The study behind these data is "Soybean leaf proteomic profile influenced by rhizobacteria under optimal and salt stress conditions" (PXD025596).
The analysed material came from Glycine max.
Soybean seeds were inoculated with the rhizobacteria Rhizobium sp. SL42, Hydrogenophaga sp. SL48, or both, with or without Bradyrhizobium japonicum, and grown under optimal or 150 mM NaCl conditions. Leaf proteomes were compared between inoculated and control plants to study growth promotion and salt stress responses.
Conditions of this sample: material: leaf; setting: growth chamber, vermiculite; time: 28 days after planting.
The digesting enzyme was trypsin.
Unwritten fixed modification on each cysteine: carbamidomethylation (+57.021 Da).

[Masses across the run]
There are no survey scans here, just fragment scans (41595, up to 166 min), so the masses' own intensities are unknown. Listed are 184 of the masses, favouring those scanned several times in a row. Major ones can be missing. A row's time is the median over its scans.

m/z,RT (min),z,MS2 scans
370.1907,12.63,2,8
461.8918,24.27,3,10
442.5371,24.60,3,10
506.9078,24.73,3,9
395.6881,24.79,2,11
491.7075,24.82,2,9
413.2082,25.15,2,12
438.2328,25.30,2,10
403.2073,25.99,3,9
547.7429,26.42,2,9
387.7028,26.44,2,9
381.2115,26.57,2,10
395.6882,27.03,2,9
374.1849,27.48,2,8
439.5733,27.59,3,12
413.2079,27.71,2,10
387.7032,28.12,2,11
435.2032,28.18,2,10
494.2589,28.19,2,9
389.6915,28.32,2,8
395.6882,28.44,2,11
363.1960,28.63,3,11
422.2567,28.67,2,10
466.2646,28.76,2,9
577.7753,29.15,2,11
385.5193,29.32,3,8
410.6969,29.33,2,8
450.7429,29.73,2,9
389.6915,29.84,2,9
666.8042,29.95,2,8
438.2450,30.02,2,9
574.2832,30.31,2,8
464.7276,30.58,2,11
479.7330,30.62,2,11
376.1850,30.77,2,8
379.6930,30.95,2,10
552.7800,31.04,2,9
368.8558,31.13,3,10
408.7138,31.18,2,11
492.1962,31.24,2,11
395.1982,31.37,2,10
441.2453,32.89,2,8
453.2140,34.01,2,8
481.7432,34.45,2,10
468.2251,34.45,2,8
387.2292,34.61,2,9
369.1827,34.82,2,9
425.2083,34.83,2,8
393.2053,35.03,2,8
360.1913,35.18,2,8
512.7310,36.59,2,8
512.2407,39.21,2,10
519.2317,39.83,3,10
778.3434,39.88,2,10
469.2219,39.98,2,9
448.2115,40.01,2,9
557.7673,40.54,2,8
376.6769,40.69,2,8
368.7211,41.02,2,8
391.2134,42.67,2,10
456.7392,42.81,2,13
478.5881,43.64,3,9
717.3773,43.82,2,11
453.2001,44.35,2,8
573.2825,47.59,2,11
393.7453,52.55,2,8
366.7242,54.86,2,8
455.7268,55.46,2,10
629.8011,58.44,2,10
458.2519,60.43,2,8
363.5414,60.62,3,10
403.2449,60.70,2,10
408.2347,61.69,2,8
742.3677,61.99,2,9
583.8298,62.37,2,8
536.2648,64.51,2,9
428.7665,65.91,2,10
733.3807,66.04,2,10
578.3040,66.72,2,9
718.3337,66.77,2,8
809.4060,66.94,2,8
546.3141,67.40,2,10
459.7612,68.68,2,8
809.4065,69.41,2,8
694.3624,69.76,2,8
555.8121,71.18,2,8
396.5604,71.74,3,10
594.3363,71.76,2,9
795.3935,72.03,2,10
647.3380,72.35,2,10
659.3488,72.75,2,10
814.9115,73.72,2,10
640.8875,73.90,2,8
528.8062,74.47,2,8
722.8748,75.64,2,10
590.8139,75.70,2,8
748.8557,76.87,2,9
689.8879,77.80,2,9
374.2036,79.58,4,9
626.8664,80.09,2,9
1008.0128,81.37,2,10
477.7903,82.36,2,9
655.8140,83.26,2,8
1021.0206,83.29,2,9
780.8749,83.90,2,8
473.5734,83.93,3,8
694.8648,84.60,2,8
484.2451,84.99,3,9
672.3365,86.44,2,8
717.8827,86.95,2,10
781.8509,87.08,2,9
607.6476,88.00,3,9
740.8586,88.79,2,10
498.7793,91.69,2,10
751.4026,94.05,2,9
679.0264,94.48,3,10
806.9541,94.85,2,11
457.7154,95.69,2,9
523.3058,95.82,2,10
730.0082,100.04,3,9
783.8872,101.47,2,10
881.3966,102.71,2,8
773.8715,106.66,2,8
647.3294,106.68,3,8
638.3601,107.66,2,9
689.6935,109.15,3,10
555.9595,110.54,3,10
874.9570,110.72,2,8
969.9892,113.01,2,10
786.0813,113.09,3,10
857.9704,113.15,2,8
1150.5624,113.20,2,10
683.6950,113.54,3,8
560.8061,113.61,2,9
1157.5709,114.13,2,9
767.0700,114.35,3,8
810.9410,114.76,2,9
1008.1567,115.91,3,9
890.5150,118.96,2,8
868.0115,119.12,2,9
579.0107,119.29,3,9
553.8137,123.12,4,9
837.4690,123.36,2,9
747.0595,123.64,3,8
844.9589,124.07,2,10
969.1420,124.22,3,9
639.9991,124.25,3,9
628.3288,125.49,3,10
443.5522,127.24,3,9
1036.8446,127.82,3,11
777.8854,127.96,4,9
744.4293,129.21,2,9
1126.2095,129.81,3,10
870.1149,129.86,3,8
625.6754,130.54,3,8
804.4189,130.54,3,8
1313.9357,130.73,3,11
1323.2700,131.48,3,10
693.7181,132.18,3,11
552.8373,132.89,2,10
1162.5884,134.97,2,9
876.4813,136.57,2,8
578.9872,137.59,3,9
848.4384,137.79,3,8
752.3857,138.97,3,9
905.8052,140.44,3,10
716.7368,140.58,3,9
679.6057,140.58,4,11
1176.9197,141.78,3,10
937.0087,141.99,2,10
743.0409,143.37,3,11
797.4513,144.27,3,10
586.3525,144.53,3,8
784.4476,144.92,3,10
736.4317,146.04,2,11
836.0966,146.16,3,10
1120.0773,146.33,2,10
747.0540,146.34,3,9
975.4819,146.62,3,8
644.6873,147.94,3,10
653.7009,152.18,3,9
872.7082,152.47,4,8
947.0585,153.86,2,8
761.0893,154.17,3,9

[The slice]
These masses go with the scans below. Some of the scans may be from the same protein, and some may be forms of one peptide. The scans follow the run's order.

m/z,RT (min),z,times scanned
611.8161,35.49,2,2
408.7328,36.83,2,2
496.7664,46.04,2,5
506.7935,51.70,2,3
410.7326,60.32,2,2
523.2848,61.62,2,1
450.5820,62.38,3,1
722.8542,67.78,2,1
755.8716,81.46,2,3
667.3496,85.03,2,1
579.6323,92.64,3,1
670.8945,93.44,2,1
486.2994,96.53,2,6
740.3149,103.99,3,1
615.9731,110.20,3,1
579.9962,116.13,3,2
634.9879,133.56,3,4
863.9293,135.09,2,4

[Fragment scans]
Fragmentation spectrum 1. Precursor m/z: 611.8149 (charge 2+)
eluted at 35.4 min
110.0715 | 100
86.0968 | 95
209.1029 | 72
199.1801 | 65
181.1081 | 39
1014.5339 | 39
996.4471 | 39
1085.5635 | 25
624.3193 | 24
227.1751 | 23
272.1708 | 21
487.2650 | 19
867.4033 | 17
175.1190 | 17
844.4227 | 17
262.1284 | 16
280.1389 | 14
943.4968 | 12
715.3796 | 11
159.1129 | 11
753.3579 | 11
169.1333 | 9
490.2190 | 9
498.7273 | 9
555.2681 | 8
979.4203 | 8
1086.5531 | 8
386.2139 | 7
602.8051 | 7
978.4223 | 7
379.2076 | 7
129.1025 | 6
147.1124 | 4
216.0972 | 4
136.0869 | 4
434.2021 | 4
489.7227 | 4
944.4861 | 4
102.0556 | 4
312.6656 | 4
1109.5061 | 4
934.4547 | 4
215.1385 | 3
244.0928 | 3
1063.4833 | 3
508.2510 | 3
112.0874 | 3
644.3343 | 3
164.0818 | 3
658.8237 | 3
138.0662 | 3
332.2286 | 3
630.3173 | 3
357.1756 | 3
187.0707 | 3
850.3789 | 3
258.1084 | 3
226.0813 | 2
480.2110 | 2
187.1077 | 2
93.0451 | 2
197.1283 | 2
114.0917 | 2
Assignments:
- imm L/I, 86.0968
- imm E, 102.0556
- imm H, 110.0715
- imm R-NH3, 112.0874
- y1, 175.1190
- a2, 199.1801
- TN internal, 216.0972
- EN-H2O internal, 226.0813
- b2, 227.1751
- EN internal, 244.0928
- y2, 272.1708
- y5++, 312.6656
- IEN internal, 357.1756
- y3, 386.2139
- y7++, 434.2021
- y4, 487.2650
- y8-H2O++, 489.7227
- y8-NH3++, 490.2190
- y8++, 498.7273
- y9++, 555.2681
- p-H2O++, 602.8051
- y5, 624.3193
- y6, 753.3579
- y7-NH3, 850.3789
- y7, 867.4033
- y8-NH3, 979.4203
- y8, 996.4471
Peptide candidates:
  IIENEHTNPR	0.90
From: Phospholipase D (LOC100794849, I1KH24)
Likely co-fragmented peptide: HAAVEAQGNAVR/2 at m/z 611.82, with b2 209.1029, b3 280.1389, b4 379.2076, b5 508.2510, y7 715.3796, y8 844.4227, y9 943.4968, y10 1014.5339, y11 1085.5635

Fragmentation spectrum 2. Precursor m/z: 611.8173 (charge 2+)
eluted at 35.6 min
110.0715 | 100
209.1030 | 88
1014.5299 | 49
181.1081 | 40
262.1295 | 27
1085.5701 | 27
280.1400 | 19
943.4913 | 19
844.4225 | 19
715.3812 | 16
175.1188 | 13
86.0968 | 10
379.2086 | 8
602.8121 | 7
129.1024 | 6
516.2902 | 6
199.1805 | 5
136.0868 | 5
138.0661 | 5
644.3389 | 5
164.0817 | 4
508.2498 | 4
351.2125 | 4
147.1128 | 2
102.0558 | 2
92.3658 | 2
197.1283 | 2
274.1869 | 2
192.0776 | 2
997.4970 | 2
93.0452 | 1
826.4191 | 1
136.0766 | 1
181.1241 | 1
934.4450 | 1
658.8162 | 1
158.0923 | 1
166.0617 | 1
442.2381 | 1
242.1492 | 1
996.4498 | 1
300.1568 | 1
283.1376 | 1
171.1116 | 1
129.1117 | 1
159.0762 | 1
Assignments:
- imm E, 102.0558
- imm H, 110.0715
- imm R, 129.1117
- y1-NH3, 158.0923
- AV internal, 171.1116
- y1, 175.1188
- a2, 181.1081
- b2, 209.1030
- AAV internal, 242.1492
- b3-H2O, 262.1295
- y2, 274.1869
- b3, 280.1400
- AVE internal, 300.1568
- a4, 351.2125
- b4, 379.2086
- y4-NH3, 442.2381
- b5, 508.2498
- y5, 516.2902
- p-H2O++, 602.8121
- y7, 715.3812
- y8-H2O, 826.4191
- y8, 844.4225
- y9, 943.4913
- y10-NH3, 997.4970
- y10, 1014.5299
- y11, 1085.5701
Peptide candidates:
  HAAVEAQGNAVR	0.99
From: glycine--tRNA ligase (LOC100810476, I1KZJ9)

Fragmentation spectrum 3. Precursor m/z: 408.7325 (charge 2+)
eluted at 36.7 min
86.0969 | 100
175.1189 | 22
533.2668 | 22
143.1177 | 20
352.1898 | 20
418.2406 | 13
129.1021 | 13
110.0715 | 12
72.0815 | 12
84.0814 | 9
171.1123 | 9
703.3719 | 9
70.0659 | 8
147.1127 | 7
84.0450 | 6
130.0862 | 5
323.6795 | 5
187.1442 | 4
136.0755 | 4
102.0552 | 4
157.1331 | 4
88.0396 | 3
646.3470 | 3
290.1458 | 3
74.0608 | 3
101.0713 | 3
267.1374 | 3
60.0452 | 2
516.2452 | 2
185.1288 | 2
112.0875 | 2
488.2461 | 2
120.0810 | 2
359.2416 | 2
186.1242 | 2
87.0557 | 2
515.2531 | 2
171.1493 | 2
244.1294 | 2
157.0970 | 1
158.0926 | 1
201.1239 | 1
Assignments:
- imm K-NH3, 84.0814
- imm L/I, 86.0969
- imm D, 88.0396
- imm R-NH3, 112.0875
- a2, 143.1177
- y1-NH3, 158.0926
- b2, 171.1123
- y1, 175.1189
- DK internal, 244.1294
- y4++, 267.1374
- y2, 290.1458
- y5++, 323.6795
- y6++, 352.1898
- y3, 418.2406
- y4-H2O, 515.2531
- y4-NH3, 516.2452
- y4, 533.2668
- y5, 646.3470
- y6, 703.3719
Peptide candidates:
  LGIDKDR	0.99
From: glycine--tRNA ligase (LOC100810476, I1KZJ9)

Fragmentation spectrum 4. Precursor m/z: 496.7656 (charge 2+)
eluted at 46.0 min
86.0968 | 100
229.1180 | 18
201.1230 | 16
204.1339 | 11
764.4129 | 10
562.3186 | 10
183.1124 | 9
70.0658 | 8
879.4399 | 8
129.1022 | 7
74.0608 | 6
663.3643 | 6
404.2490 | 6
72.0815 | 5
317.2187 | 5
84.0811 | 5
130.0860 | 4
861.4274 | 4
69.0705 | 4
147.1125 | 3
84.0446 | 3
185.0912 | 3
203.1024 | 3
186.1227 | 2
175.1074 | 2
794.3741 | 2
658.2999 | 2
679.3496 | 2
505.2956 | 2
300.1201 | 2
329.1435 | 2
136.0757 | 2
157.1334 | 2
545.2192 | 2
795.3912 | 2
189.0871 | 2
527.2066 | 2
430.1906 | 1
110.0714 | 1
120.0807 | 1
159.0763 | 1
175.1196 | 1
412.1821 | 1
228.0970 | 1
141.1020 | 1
Assignments:
- imm T, 74.0608
- imm K-NH3, 84.0811
- imm L/I, 86.0968
- y1-H2O, 129.1022
- y1-NH3, 130.0860
- y1, 147.1125
- TG internal, 159.0763
- TT-CO internal, 175.1074
- TT-H2O internal, 185.0912
- y2-H2O, 186.1227
- TS internal, 189.0871
- a2, 201.1230
- TT internal, 203.1024
- y2, 204.1339
- b2, 229.1180
- y3, 317.2187
- y4, 404.2490
- y5, 505.2956
- y6, 562.3186
- b7-H2O, 658.2999
- y7, 663.3643
- y8, 764.4129
- y9-H2O, 861.4274
- y9, 879.4399
Peptide candidates:
  IDTTGTSIGK	0.99
From: glycine--tRNA ligase (LOC100810476, I1KZJ9)

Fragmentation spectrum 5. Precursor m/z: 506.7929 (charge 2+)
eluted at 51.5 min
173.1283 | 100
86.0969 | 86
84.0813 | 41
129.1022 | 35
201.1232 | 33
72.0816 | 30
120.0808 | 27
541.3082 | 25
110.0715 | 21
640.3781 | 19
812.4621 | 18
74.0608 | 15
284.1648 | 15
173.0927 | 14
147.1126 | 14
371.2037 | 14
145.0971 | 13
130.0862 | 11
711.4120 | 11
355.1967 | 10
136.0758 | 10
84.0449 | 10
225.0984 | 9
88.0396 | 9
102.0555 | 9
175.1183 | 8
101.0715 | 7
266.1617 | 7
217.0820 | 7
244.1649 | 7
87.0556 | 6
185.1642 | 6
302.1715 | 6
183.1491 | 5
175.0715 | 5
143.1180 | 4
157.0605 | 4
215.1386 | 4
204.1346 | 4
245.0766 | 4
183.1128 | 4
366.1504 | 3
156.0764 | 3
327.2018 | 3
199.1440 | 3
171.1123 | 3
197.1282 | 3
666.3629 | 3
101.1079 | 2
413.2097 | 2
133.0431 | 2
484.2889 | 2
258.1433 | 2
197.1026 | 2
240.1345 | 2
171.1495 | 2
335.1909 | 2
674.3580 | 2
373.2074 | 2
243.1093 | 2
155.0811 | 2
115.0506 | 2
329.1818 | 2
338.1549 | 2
Assignments:
- imm V, 72.0816
- imm T, 74.0608
- imm K-NH3, 84.0813
- imm L/I, 86.0969
- imm K, 101.1079
- imm H, 110.0715
- y1-H2O, 129.1022
- y1-NH3, 130.0862
- AV-CO internal, 143.1180
- TA-CO internal, 145.0971
- y1, 147.1126
- TA-H2O internal, 155.0811
- AV internal, 171.1123
- TA internal, 173.0927
- a2, 173.1283
- b2-H2O, 183.1128
- SH-CO internal, 197.1026
- LT-H2O internal, 197.1282
- b2, 201.1232
- LT internal, 215.1386
- SH internal, 225.0984
- GIS-H2O internal, 240.1345
- GIS internal, 258.1433
- y2-H2O, 266.1617
- b3, 302.1715
- TAVG internal, 329.1818
- b4-H2O, 355.1967
- y3, 371.2037
- b4, 373.2074
- y4, 484.2889
- y5, 541.3082
- y6, 640.3781
- y7, 711.4120
- y8, 812.4621
Peptide candidates:
  SLTAVGISHK	0.99
From: glycine--tRNA ligase (LOC100810476, I1KZJ9)

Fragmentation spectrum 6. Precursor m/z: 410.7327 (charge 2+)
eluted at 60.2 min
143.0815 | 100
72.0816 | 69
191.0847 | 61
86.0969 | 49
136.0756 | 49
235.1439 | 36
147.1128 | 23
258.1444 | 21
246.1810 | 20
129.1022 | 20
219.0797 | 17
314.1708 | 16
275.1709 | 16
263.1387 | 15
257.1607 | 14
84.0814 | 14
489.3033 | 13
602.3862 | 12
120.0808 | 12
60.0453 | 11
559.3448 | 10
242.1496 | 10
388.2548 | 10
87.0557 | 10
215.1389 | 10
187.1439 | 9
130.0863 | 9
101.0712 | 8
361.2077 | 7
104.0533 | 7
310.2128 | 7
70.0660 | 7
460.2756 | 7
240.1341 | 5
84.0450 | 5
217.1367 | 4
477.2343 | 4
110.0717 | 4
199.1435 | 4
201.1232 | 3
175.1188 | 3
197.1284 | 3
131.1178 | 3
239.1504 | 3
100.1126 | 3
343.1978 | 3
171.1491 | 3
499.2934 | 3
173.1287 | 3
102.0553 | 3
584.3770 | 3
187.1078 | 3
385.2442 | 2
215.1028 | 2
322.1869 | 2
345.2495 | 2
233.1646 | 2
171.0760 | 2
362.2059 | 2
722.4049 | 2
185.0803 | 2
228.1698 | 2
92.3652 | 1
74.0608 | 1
Assignments:
- a1, 60.0453
- imm T, 74.0608
- imm Q-NH3, 84.0450
- imm K-NH3, 84.0814
- imm L/I, 86.0969
- imm Q, 101.0712
- imm M, 104.0533
- y1-H2O, 129.1022
- y1-NH3, 130.0863
- y1, 147.1128
- a2, 191.0847
- b2, 219.0797
- y2-H2O, 257.1607
- y2-NH3, 258.1444
- y2, 275.1709
- TIQ internal, 343.1978
- y3, 388.2548
- y4, 489.3033
- y5-H2O, 584.3770
- y5, 602.3862
Peptide candidates:
  SMLTIQK	0.99
From: glycine--tRNA ligase (LOC100810476, I1KZJ9)

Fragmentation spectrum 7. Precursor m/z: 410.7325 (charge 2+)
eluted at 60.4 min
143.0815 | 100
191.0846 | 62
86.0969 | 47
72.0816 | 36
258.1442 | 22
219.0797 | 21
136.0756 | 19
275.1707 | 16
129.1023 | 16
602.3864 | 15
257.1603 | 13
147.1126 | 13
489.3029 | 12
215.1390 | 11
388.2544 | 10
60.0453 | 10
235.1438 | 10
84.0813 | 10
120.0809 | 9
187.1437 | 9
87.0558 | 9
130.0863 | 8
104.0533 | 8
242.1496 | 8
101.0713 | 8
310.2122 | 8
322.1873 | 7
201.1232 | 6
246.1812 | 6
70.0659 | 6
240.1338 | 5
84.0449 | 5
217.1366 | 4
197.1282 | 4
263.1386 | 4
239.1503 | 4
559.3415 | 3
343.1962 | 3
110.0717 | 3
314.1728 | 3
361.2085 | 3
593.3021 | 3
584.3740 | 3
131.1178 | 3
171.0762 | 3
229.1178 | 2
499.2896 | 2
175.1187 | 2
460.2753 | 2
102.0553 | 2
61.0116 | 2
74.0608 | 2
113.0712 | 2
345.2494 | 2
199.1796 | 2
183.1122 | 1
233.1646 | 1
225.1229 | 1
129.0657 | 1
The same precursor as scan 6 and at about the same time. Recurring here: that scan's b2, y1, y2, y3, y4 and y5.
Assignments:
- a1, 60.0453
- imm T, 74.0608
- imm Q-NH3, 84.0449
- imm K-NH3, 84.0813
- imm L/I, 86.0969
- imm Q, 101.0713
- imm M, 104.0533
- y1-H2O, 129.1023
- y1-NH3, 130.0863
- y1, 147.1126
- LT-CO internal, 187.1437
- a2, 191.0846
- LT-H2O internal, 197.1282
- LT internal, 215.1390
- b2, 219.0797
- IQ internal, 242.1496
- y2-H2O, 257.1603
- y2-NH3, 258.1442
- y2, 275.1707
- TIQ internal, 343.1962
- y3, 388.2544
- y4, 489.3029
- y5-H2O, 584.3740
- y5, 602.3864
Peptide candidates:
  SMLTIQK	0.99
From: glycine--tRNA ligase (LOC100810476, I1KZJ9)

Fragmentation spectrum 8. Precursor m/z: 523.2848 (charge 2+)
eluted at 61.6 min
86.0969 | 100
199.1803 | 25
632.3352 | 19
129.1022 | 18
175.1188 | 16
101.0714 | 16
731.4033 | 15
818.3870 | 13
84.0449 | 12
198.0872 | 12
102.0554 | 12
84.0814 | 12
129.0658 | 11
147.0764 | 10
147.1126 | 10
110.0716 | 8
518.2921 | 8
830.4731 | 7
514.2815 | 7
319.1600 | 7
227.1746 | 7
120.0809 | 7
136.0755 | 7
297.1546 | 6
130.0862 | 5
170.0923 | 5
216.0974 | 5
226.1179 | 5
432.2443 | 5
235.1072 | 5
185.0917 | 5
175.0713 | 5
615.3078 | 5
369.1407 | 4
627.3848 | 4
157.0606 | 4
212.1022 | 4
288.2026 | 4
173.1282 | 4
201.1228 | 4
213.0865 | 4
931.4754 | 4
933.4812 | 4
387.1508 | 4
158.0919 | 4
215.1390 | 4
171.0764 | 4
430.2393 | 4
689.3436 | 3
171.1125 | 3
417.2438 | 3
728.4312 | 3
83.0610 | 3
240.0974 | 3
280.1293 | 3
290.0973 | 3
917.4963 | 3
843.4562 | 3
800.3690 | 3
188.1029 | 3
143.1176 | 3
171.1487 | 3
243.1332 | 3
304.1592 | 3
Assignments:
- imm E-H2O, 84.0449
- imm L/I, 86.0969
- a1, 101.0714
- imm E, 102.0554
- y1-NH3, 158.0919
- y1, 175.1188
- a2, 188.1029
- b2-H2O, 198.0872
- TL internal, 215.1390
- b2, 216.0974
- LE internal, 243.1332
- b3-H2O, 297.1546
- y2, 304.1592
- y3, 417.2438
- p-H2O++, 514.2815
- y4, 518.2921
- y5-NH3, 615.3078
- y5, 632.3352
- y6, 731.4033
- y7, 830.4731
- y8, 917.4963
Peptide candidates:
  QSVVNTLER	0.99
From: glycine--tRNA ligase (LOC100810476, I1KZJ9)
Likely co-fragmented peptide: LLEEQLGDK/2 at m/z 522.78, with y1 147.1126, b2 227.1746, y3 319.1600, y4 432.2443, y6 689.3436, y7 818.3870, y8 931.4754

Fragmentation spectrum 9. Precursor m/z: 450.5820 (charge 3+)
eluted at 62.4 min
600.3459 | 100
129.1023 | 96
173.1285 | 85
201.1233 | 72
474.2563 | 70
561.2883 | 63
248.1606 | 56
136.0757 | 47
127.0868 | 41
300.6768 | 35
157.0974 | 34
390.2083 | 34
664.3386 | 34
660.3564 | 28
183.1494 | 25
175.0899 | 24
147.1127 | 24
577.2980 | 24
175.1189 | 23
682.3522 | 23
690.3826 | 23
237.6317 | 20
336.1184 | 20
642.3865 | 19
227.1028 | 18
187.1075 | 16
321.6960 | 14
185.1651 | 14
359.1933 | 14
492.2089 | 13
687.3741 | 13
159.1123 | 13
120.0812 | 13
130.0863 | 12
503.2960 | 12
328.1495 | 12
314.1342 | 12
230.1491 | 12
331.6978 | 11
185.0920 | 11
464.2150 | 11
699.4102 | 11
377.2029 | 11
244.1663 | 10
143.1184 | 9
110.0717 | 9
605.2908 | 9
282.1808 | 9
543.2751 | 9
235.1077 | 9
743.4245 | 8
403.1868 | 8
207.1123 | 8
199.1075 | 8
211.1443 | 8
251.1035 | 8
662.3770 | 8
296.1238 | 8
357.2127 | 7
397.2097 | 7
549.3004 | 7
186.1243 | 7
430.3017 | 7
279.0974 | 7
Assignments:
- y1-H2O, 129.1023
- y1-NH3, 130.0863
- imm Y, 136.0757
- y1, 147.1127
- y2-H2O, 230.1491
- y4++, 237.6317
- y2, 248.1606
- SPE-H2O internal, 296.1238
- SPE internal, 314.1342
- PET internal, 328.1495
- DYG internal, 336.1184
- b3, 357.2127
- y3-H2O, 359.1933
- y3, 377.2029
- KDYG internal, 464.2150
- y4, 474.2563
- y5-H2O, 543.2751
- a5, 549.3004
- y5, 561.2883
- b5, 577.2980
- y6, 660.3564
- b6, 690.3826
Peptide candidates:
  IKDYGIVSPETK	0.99
From: glycine--tRNA ligase (LOC100810476, I1KZJ9)

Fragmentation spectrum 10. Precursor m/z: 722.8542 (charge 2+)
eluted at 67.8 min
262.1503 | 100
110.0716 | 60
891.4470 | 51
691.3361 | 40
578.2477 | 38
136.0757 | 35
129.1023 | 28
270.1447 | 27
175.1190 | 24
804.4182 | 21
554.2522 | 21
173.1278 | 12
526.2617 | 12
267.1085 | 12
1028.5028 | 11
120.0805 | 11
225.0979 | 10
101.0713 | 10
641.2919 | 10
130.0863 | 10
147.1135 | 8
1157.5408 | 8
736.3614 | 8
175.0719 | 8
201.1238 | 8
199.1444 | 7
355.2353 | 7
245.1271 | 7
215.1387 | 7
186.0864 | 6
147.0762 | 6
Assignments:
- imm H, 110.0716
- a2, 147.0762
- SI-CO internal, 173.1278
- b2, 175.0719
- y1, 175.1190
- SI internal, 201.1238
- HS internal, 225.0979
- y2-NH3, 245.1271
- y2, 262.1503
- EH internal, 267.1085
- b3-H2O, 270.1447
- a5, 526.2617
- b5, 554.2522
- y6, 578.2477
- b6, 641.2919
- y7, 691.3361
- b7-H2O, 736.3614
- y8, 804.4182
- y9, 891.4470
- y10, 1028.5028
- y11, 1157.5408
Peptide candidates:
  SSIEHSLLGGSDSR	0.99
From: glycine--tRNA ligase (LOC100810476, I1KZJ9)

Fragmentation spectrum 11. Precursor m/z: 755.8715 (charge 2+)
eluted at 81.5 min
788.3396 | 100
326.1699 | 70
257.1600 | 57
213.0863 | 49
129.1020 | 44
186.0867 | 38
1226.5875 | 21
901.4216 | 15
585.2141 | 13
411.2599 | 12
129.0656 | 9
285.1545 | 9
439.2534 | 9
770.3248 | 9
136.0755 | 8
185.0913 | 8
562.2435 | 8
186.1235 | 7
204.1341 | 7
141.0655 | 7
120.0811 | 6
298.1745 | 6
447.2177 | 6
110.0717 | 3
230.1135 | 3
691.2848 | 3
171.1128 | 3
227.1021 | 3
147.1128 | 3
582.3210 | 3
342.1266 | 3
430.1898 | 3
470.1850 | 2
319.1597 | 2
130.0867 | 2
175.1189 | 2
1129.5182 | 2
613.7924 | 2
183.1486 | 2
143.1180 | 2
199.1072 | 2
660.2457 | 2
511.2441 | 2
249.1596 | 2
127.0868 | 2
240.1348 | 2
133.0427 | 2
Assignments:
- b2, 129.0656
- y1-H2O, 129.1020
- y1-NH3, 130.0867
- y1, 147.1128
- PD-CO internal, 185.0913
- b3, 186.0867
- y2-H2O, 186.1235
- PE-CO internal, 199.1072
- y2, 204.1341
- PD internal, 213.0863
- PE internal, 227.1021
- a4, 257.1600
- b4, 285.1545
- y3, 319.1597
- PDI internal, 326.1699
- PED internal, 342.1266
- y4-NH3, 430.1898
- PDII internal, 439.2534
- y4, 447.2177
- PEDQ internal, 470.1850
- y5, 562.2435
- PEDQD internal, 585.2141
- y11++, 613.7924
- y6, 691.2848
- y7-H2O, 770.3248
- y7, 788.3396
- y8, 901.4216
- y11, 1226.5875
Peptide candidates:
  AGGVPDIIPEDQDGK	0.99
From: Glycosyltransferase subfamily 4-like N-terminal domain-containing protein (LOC100780899, I1J786)

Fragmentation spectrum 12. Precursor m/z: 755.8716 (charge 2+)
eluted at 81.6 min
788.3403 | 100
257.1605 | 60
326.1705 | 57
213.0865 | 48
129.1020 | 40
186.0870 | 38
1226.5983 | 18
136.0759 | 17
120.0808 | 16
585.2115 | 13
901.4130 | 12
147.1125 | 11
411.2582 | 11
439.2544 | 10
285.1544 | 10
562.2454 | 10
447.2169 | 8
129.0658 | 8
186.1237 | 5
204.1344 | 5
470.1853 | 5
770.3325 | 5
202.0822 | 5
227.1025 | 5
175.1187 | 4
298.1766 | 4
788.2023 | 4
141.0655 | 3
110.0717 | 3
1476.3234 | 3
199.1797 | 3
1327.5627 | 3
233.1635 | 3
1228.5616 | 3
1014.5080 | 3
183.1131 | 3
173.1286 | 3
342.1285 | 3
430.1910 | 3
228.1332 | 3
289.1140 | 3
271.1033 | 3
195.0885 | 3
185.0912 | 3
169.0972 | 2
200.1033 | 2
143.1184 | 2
The same precursor as scan 11 and at about the same time. Shared peaks include that scan's b3, b4, y1, y2, y4, y5, y7 and y11.
Assignments:
- b2, 129.0658
- y1-H2O, 129.1020
- y1, 147.1125
- b3, 186.0870
- y2-H2O, 186.1237
- y2, 204.1344
- a4, 257.1605
- b4, 285.1544
- PDI internal, 326.1705
- PED internal, 342.1285
- y4-NH3, 430.1910
- PDII internal, 439.2544
- y4, 447.2169
- PEDQ internal, 470.1853
- y5, 562.2454
- PEDQD internal, 585.2115
- y7-H2O, 770.3325
- y7, 788.3403
- y9, 1014.5080
- y11, 1226.5983
Peptide candidates:
  AGGVPDIIPEDQDGK	0.99
From: Glycosyltransferase subfamily 4-like N-terminal domain-containing protein (LOC100780899, I1J786)

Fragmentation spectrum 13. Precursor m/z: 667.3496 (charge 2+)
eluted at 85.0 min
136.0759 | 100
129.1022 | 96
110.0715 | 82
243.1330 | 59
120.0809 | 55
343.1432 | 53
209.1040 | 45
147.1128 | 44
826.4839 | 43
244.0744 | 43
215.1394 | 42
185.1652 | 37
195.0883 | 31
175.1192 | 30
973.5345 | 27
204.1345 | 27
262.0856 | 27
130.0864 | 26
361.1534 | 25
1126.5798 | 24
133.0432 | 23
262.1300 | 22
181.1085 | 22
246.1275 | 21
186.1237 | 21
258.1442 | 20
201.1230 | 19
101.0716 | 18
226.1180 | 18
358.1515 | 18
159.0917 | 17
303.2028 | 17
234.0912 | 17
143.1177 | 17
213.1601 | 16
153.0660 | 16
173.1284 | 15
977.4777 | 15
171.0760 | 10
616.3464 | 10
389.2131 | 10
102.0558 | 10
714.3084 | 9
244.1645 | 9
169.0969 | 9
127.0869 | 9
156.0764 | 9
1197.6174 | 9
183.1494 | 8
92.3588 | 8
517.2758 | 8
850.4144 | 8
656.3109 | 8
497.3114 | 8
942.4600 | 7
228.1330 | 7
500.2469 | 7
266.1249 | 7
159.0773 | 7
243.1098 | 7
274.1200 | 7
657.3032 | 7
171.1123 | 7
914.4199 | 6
Assignments:
- imm Q, 101.0716
- imm F, 120.0809
- y1-H2O, 129.1022
- y1-NH3, 130.0864
- a1, 133.0432
- y1, 147.1128
- a2, 234.0912
- b2-H2O, 244.0744
- y2-NH3, 258.1442
- b2, 262.0856
- b3-H2O, 343.1432
- b3, 361.1534
- y3, 389.2131
- y4-NH3, 500.2469
- y4, 517.2758
- y5, 616.3464
- y7, 826.4839
- y8, 973.5345
Peptide candidates:
  CTVFPLVQNQK	0.99
From: glycine--tRNA ligase (LOC100810476, I1KZJ9)

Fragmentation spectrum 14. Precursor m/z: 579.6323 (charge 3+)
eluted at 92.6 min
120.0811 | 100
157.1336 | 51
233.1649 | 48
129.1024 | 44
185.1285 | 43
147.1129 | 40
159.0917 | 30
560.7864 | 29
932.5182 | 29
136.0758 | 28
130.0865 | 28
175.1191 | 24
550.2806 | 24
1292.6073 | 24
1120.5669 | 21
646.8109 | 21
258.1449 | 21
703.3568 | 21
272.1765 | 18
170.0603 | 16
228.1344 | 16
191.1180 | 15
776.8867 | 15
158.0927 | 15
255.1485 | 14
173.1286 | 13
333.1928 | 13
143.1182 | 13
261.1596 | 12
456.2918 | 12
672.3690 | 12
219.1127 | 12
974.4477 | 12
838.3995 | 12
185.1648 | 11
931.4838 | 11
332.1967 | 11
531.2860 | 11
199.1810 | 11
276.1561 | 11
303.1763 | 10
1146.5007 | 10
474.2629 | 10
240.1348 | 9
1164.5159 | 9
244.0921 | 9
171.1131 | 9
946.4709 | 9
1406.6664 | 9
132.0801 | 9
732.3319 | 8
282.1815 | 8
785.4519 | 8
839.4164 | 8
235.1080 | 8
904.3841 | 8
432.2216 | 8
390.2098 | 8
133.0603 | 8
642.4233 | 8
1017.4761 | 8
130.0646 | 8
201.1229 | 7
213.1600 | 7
Assignments:
- imm F, 120.0811
- y1-H2O, 129.1024
- y1-NH3, 130.0865
- imm Y, 136.0758
- IG-CO internal, 143.1182
- y1, 147.1129
- a2, 157.1336
- IG internal, 171.1131
- b2, 185.1285
- AF-CO internal, 191.1180
- AF internal, 219.1127
- FI-CO internal, 233.1649
- y2-H2O, 258.1449
- FI internal, 261.1596
- y2, 276.1561
- b3, 332.1967
- y9++, 560.7864
- y11++, 646.8109
- y12++, 703.3568
- y13++, 776.8867
- y9, 1120.5669
- y11, 1292.6073
Peptide candidates:
  IAFIGDGPYREELEK	0.90
From: Glycosyltransferase subfamily 4-like N-terminal domain-containing protein (LOC100780899, I1J786)
Likely co-fragmented peptide: VQFLTDIPAR/2 at m/z 580.33, with y1 175.1191, b2 228.1344, y4 456.2918, y6 672.3690, y7 785.4519, y8 932.5182

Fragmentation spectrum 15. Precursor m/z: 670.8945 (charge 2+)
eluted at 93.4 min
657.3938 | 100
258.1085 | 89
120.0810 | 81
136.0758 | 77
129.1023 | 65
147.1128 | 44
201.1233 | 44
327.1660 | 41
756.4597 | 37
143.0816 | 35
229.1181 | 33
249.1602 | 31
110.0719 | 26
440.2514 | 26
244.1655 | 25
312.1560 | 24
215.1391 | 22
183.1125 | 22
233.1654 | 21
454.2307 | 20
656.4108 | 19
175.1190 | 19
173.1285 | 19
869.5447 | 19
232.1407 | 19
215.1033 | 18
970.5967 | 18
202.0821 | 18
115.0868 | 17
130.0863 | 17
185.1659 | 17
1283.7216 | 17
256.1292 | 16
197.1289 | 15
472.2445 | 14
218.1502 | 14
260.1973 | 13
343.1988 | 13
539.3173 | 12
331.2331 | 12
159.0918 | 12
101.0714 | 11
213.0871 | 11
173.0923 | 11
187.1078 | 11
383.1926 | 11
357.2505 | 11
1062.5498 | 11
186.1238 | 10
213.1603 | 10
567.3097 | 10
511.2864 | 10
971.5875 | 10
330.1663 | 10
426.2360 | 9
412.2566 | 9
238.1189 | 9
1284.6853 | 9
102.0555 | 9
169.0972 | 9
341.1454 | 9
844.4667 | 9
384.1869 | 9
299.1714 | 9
Assignments:
- a2, 115.0868
- y1-H2O, 129.1023
- y1-NH3, 130.0863
- b2, 143.0816
- y1, 147.1128
- y2-NH3, 201.1233
- y2, 218.1502
- PSA-H2O internal, 238.1189
- PSA internal, 256.1292
- b3, 258.1085
- DLT-H2O internal, 312.1560
- PSAA internal, 327.1660
- DLT internal, 330.1663
- y3, 331.2331
- SAAI internal, 343.1988
- PSAAI internal, 440.2514
- b5-H2O, 454.2307
- b5, 472.2445
- PSAAIA internal, 511.2864
- b6-H2O, 567.3097
- y7, 657.3938
- y8, 756.4597
- y9, 869.5447
- y10, 970.5967
Peptide candidates:
  AADLTLVPSAAIAK	0.99
From: Glycosyltransferase subfamily 4-like N-terminal domain-containing protein (LOC100780899, I1J786)

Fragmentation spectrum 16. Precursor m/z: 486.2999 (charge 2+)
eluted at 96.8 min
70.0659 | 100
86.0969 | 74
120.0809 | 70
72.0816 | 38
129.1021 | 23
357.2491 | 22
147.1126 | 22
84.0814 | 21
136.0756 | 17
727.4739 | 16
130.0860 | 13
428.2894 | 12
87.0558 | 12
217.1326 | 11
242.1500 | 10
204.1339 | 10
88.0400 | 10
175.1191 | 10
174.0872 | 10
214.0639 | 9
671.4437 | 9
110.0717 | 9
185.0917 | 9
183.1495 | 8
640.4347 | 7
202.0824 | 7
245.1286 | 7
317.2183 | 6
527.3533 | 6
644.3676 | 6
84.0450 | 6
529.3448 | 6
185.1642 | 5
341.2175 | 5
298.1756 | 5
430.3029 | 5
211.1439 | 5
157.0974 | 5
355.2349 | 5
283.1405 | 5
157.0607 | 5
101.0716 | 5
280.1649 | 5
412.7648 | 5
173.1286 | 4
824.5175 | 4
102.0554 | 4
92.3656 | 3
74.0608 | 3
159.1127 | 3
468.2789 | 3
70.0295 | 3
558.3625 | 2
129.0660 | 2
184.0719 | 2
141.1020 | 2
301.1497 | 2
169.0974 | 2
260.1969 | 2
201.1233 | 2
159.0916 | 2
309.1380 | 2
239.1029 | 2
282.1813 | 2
Assignments:
- imm P, 70.0659
- imm V, 72.0816
- imm K-NH3, 84.0814
- imm L/I, 86.0969
- imm F, 120.0809
- y1-H2O, 129.1021
- y1-NH3, 130.0860
- AP-CO internal, 141.1020
- y1, 147.1126
- PS-CO internal, 157.0974
- AP internal, 169.0974
- SL-CO internal, 173.1286
- PI-CO internal, 183.1495
- PS internal, 185.0917
- SL internal, 201.1233
- PI internal, 211.1439
- a2, 217.1326
- b2, 245.1286
- y2, 260.1969
- PSL-H2O internal, 280.1649
- API internal, 282.1813
- PSL internal, 298.1756
- y7-H2O++, 355.2349
- y3, 357.2491
- y8++, 412.7648
- y4, 428.2894
- PSLVA internal, 468.2789
- y5, 527.3533
- y6, 640.4347
- y7, 727.4739
- y8, 824.5175
Peptide candidates:
  FPSLVAPIK	0.99
From: glycine--tRNA ligase (LOC100810476, I1KZJ9)
Likely co-fragmented peptide: NSVLQILGK/2 at m/z 486.30, with b2 202.0824, y2 204.1339, b3 301.1497, y3 317.2183, y4 430.3029, y5 558.3625, y6 671.4437

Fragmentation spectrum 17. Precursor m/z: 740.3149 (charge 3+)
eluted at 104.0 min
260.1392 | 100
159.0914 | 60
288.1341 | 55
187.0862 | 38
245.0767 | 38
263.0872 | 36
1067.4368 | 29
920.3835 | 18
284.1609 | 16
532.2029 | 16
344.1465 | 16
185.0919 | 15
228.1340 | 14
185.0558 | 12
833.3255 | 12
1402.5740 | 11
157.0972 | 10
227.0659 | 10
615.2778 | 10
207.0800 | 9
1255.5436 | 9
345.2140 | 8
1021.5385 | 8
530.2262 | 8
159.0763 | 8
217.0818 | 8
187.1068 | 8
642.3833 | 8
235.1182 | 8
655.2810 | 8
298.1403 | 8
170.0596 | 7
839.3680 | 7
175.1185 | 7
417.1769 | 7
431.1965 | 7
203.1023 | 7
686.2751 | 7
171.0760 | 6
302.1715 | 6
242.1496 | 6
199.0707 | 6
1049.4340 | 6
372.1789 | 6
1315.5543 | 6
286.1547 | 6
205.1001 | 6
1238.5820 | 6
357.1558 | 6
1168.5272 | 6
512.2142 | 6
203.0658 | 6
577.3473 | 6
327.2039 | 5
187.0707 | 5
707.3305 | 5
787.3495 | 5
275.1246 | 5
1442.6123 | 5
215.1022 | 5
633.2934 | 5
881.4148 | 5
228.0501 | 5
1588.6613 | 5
Assignments:
- SA internal, 159.0763
- imm W, 159.0914
- AD internal, 187.0707
- DV-CO internal, 187.1068
- DV internal, 215.1022
- PH internal, 235.1182
- y2-H2O, 245.0767
- a2, 260.1392
- y2, 263.0872
- HH internal, 275.1246
- VW internal, 286.1547
- b2, 288.1341
- EDV internal, 344.1465
- PHH internal, 372.1789
- b3, 417.1769
- WEDV internal, 530.2262
- b4, 532.2029
- y8, 833.3255
- y10-H2O, 1049.4340
- y10, 1067.4368
- y12, 1315.5543
- y13, 1402.5740
- y14, 1588.6613
Peptide candidates:
  TWEDVWSTFPHHSSTSADE	0.99
From: glycine--tRNA ligase (LOC100810476, I1KZJ9)

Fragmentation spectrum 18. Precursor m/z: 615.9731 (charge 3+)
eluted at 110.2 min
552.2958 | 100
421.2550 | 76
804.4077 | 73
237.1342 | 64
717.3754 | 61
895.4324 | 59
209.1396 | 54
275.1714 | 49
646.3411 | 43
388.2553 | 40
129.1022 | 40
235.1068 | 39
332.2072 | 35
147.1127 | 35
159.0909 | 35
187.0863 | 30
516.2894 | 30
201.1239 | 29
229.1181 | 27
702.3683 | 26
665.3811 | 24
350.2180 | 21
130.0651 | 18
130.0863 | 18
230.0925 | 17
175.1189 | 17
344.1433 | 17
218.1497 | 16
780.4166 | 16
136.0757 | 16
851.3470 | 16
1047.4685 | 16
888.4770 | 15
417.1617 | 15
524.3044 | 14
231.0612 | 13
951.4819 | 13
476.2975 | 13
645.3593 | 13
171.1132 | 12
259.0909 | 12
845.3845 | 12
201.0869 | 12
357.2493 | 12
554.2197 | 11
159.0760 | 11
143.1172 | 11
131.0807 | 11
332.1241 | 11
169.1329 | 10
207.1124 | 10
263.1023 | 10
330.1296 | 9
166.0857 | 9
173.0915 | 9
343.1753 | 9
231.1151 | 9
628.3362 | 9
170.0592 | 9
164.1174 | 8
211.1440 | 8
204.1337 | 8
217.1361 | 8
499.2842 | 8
Assignments:
- y1-H2O, 129.1022
- y1-NH3, 130.0863
- SA-CO internal, 131.0807
- LG-CO internal, 143.1172
- y1, 147.1127
- SA internal, 159.0760
- LG internal, 171.1132
- AE-CO internal, 173.0915
- AE internal, 201.0869
- y2-NH3, 201.1239
- FS-CO internal, 207.1124
- a2, 209.1396
- y2, 218.1497
- LD internal, 229.1181
- DD internal, 231.0612
- FS internal, 235.1068
- b2, 237.1342
- EE internal, 259.0909
- DF internal, 263.1023
- y3, 275.1714
- AEE internal, 330.1296
- b3-H2O, 332.2072
- LDD internal, 344.1433
- b3, 350.2180
- y4, 388.2553
- SAEE internal, 417.1617
- b4, 421.2550
- y5-H2O, 499.2842
- a5, 524.3044
- b5, 552.2958
- y6, 646.3411
- b6, 665.3811
- y7, 717.3754
- y8, 804.4077
- b8, 895.4324
- y9, 951.4819
Peptide candidates:
  HVLAMLDDFSAEELGAK	0.99
From: glycine--tRNA ligase (LOC100810476, I1KZJ9)

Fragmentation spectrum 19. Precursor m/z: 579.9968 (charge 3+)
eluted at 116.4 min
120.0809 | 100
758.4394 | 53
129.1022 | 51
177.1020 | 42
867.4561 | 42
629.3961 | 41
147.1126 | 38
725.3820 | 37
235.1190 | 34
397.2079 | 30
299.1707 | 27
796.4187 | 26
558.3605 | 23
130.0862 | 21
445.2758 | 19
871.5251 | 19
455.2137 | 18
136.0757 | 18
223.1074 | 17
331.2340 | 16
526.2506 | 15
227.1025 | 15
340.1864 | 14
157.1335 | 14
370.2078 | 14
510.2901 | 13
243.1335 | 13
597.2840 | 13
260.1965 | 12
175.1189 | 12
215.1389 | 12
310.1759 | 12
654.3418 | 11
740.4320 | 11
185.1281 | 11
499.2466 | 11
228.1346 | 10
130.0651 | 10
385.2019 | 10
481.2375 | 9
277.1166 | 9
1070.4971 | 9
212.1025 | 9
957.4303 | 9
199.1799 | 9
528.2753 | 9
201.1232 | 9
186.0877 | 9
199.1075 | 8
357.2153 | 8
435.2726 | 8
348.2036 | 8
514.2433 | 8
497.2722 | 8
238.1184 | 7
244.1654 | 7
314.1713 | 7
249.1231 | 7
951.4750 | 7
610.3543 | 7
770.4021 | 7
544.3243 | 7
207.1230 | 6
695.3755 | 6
Assignments:
- y1-H2O, 129.1022
- y1-NH3, 130.0862
- y1, 147.1126
- y2, 260.1965
- ALN internal, 299.1707
- AIE internal, 314.1713
- y3, 331.2340
- PEI internal, 340.1864
- ALNA internal, 370.2078
- y4, 445.2758
- PEID internal, 455.2137
- b5, 497.2722
- PEIDA internal, 526.2506
- y5, 558.3605
- PEIDAA internal, 597.2840
- b6, 610.3543
- y6, 629.3961
- b14-H2O++, 695.3755
- b7, 725.3820
- y7-H2O, 740.4320
- y7, 758.4394
- b8, 796.4187
- b9, 867.4561
- y8, 871.5251
Peptide candidates:
  AAKPEIDAAIEALNALK	0.99
From: glycine--tRNA ligase (LOC100810476, I1KZJ9)

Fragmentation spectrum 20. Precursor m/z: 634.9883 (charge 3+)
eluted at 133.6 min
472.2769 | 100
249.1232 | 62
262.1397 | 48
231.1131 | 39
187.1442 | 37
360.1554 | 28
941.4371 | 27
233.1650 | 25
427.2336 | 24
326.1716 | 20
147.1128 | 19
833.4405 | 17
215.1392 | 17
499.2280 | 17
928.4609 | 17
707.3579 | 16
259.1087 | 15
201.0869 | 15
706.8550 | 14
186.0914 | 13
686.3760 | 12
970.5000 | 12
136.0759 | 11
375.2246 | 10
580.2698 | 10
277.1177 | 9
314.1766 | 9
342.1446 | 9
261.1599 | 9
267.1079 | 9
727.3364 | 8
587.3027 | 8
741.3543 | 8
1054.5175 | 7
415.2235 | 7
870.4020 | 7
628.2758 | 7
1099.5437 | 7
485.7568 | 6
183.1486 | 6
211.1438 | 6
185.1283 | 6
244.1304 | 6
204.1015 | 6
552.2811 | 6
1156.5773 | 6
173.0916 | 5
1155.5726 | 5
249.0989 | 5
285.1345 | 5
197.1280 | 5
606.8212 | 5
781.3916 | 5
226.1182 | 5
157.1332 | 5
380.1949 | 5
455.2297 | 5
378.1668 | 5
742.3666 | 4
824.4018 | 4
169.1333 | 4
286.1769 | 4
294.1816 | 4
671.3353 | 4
Assignments:
- y1, 147.1128
- LA-CO internal, 157.1332
- AE-CO internal, 173.0916
- PL-CO internal, 183.1486
- LA internal, 185.1283
- TL-CO internal, 187.1442
- TL-H2O internal, 197.1280
- AE internal, 201.0869
- PL internal, 211.1438
- TL internal, 215.1392
- y2-H2O, 244.1304
- EH-H2O internal, 249.0989
- a2, 249.1232
- b2-H2O, 259.1087
- y2, 262.1397
- EH internal, 267.1079
- b2, 277.1177
- HF internal, 285.1345
- TLA internal, 286.1769
- DPL internal, 326.1716
- b3-H2O, 360.1554
- y3, 375.2246
- b3, 378.1668
- IEH internal, 380.1949
- y4, 472.2769
- y8++, 485.7568
- HFVD internal, 499.2280
- y5, 587.3027
- y10++, 606.8212
- y11++, 671.3353
- y6, 686.3760
- y12++, 706.8550
- y12++ isotope, 707.3579
- y7, 833.4405
- y8, 970.5000
- y9, 1099.5437
Peptide candidates:
  EFTLAEIEHFVDPLDK	0.99
From: glycine--tRNA ligase (LOC100810476, I1KZJ9)

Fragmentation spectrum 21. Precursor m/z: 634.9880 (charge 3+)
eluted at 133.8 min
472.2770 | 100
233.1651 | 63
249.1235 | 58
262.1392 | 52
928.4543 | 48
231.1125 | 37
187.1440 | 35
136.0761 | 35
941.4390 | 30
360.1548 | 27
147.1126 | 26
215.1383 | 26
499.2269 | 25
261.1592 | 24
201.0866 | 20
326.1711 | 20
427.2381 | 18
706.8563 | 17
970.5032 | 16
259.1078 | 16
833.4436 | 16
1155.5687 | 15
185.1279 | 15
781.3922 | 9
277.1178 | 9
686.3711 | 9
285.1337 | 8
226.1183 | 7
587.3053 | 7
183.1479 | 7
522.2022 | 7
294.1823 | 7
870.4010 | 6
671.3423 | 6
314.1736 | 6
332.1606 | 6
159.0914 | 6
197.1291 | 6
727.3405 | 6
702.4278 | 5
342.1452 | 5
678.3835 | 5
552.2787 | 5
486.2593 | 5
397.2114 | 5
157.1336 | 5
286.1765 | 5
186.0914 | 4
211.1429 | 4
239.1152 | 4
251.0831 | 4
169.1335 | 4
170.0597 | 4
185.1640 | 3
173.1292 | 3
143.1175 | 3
The same precursor as scan 20 and at about the same time. The peaks in common include scan 20's y2, y4, y5, y6, y7, y8, y11++ and y12++.
Assignments:
- y1, 147.1126
- a2, 249.1235
- b2-H2O, 259.1078
- y2, 262.1392
- b2, 277.1178
- TLA internal, 286.1765
- LAE internal, 314.1736
- DPL internal, 326.1711
- b3-H2O, 360.1548
- y4, 472.2770
- HFVD internal, 499.2269
- y5, 587.3053
- y11++, 671.3423
- y6, 686.3711
- y12++, 706.8563
- y7, 833.4436
- y8, 970.5032
Peptide candidates:
  EFTLAEIEHFVDPLDK	0.99
From: glycine--tRNA ligase (LOC100810476, I1KZJ9)

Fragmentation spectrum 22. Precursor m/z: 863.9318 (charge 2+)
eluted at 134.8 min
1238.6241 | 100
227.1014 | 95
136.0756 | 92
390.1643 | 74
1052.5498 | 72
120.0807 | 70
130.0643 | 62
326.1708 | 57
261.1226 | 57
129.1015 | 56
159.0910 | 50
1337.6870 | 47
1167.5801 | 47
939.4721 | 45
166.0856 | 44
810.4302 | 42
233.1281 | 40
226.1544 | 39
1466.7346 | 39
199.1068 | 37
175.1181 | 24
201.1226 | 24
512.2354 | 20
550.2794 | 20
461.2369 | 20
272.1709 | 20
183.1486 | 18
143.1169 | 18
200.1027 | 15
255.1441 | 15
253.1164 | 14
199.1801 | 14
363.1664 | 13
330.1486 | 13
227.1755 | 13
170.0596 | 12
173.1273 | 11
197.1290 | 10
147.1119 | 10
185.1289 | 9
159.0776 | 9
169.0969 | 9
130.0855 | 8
Assignments:
- imm F, 120.0807
- imm Y, 136.0756
- y1, 175.1181
- PE-CO internal, 199.1068
- PE internal, 227.1014
- a2, 233.1281
- y2-NH3, 255.1441
- b2, 261.1226
- y2, 272.1709
- PEV internal, 326.1708
- b3, 390.1643
- y7-H2O++, 461.2369
- PEVAD internal, 512.2354
- y4, 550.2794
- y6, 810.4302
- y7, 939.4721
- y8, 1052.5498
- y9, 1167.5801
- y10, 1238.6241
- y11, 1337.6870
- y12, 1466.7346
Peptide candidates:
  YPEVADLEFLMFPR	0.99
From: glycine--tRNA ligase (LOC100810476, I1KZJ9)

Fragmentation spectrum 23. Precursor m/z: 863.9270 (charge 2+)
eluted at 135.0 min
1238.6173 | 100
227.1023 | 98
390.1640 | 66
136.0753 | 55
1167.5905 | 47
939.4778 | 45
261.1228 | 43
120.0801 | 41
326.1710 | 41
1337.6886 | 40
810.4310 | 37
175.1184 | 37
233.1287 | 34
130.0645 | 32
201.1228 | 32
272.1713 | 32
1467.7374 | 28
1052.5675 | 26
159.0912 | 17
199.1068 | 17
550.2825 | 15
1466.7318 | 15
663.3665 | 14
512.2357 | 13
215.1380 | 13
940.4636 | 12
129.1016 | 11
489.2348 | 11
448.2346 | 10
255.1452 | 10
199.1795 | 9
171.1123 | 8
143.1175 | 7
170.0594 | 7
Same precursor as scan 22 and at about the same time. The peaks in common include scan 22's y4, y6, y7, y8, y9, y10, y11 and y12.
Assignments:
- imm F, 120.0801
- imm Y, 136.0753
- VA-CO internal, 143.1175
- VA internal, 171.1123
- y1, 175.1184
- PE-CO internal, 199.1068
- PE internal, 227.1023
- a2, 233.1287
- y2-NH3, 255.1452
- b2, 261.1228
- y2, 272.1713
- PEV internal, 326.1710
- b3, 390.1640
- b4, 489.2348
- PEVAD internal, 512.2357
- y4, 550.2825
- y5, 663.3665
- y6, 810.4310
- y7, 939.4778
- y8, 1052.5675
- y9, 1167.5905
- y10, 1238.6173
- y11, 1337.6886
- y12, 1466.7318
Peptide candidates:
  YPEVADLEFLMFPR	0.99
From: glycine--tRNA ligase (LOC100810476, I1KZJ9)

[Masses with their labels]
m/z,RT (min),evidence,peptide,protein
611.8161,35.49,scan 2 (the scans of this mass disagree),HAAVEAQGNAVR,glycine--tRNA ligase (I1KZJ9)
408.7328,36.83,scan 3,LGIDKDR,glycine--tRNA ligase (I1KZJ9)
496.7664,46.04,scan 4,IDTTGTSIGK,glycine--tRNA ligase (I1KZJ9)
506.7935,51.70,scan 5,SLTAVGISHK,glycine--tRNA ligase (I1KZJ9)
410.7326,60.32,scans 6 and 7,SMLTIQK,glycine--tRNA ligase (I1KZJ9)
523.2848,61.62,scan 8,QSVVNTLER,glycine--tRNA ligase (I1KZJ9)
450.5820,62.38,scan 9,IKDYGIVSPETK,glycine--tRNA ligase (I1KZJ9)
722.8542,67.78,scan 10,SSIEHSLLGGSDSR,glycine--tRNA ligase (I1KZJ9)
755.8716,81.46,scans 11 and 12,AGGVPDIIPEDQDGK,Glycosyltransferase subfamily 4-like N-terminal domain-containing protein (I1J786)
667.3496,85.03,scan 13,CTVFPLVQNQK,glycine--tRNA ligase (I1KZJ9)
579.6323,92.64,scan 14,IAFIGDGPYREELEK,Glycosyltransferase subfamily 4-like N-terminal domain-containing protein (I1J786)
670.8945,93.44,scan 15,AADLTLVPSAAIAK,Glycosyltransferase subfamily 4-like N-terminal domain-containing protein (I1J786)
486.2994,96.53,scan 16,FPSLVAPIK,glycine--tRNA ligase (I1KZJ9)
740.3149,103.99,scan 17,TWEDVWSTFPHHSSTSADE,glycine--tRNA ligase (I1KZJ9)
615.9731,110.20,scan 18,HVLAMLDDFSAEELGAK,glycine--tRNA ligase (I1KZJ9)
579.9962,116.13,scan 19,AAKPEIDAAIEALNALK,glycine--tRNA ligase (I1KZJ9)
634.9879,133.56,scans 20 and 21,EFTLAEIEHFVDPLDK,glycine--tRNA ligase (I1KZJ9)
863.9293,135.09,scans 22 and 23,YPEVADLEFLMFPR,glycine--tRNA ligase (I1KZJ9)

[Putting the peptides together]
- Scans 2, 3, 4, 5, 6, 7, 8, 9, 10, 13, 16, 17, 18, 19, 20, 21, 22 and 23: 15 peptides of glycine--tRNA ligase (LOC100810476, I1KZJ9). These scans cover residues 58-69, 76-92, 96-109, 114-122, 234-262, 338-353, 358-371, 413-419, 549-555, 605-624, 635-654 and 707-725 of its 725 residues.
- Scans 11, 12, 14 and 15: 3 peptides of Glycosyltransferase subfamily 4-like N-terminal domain-containing protein (LOC100780899, I1J786). These scans cover residues 261-274, 349-363 and 419-433 of its 523 residues.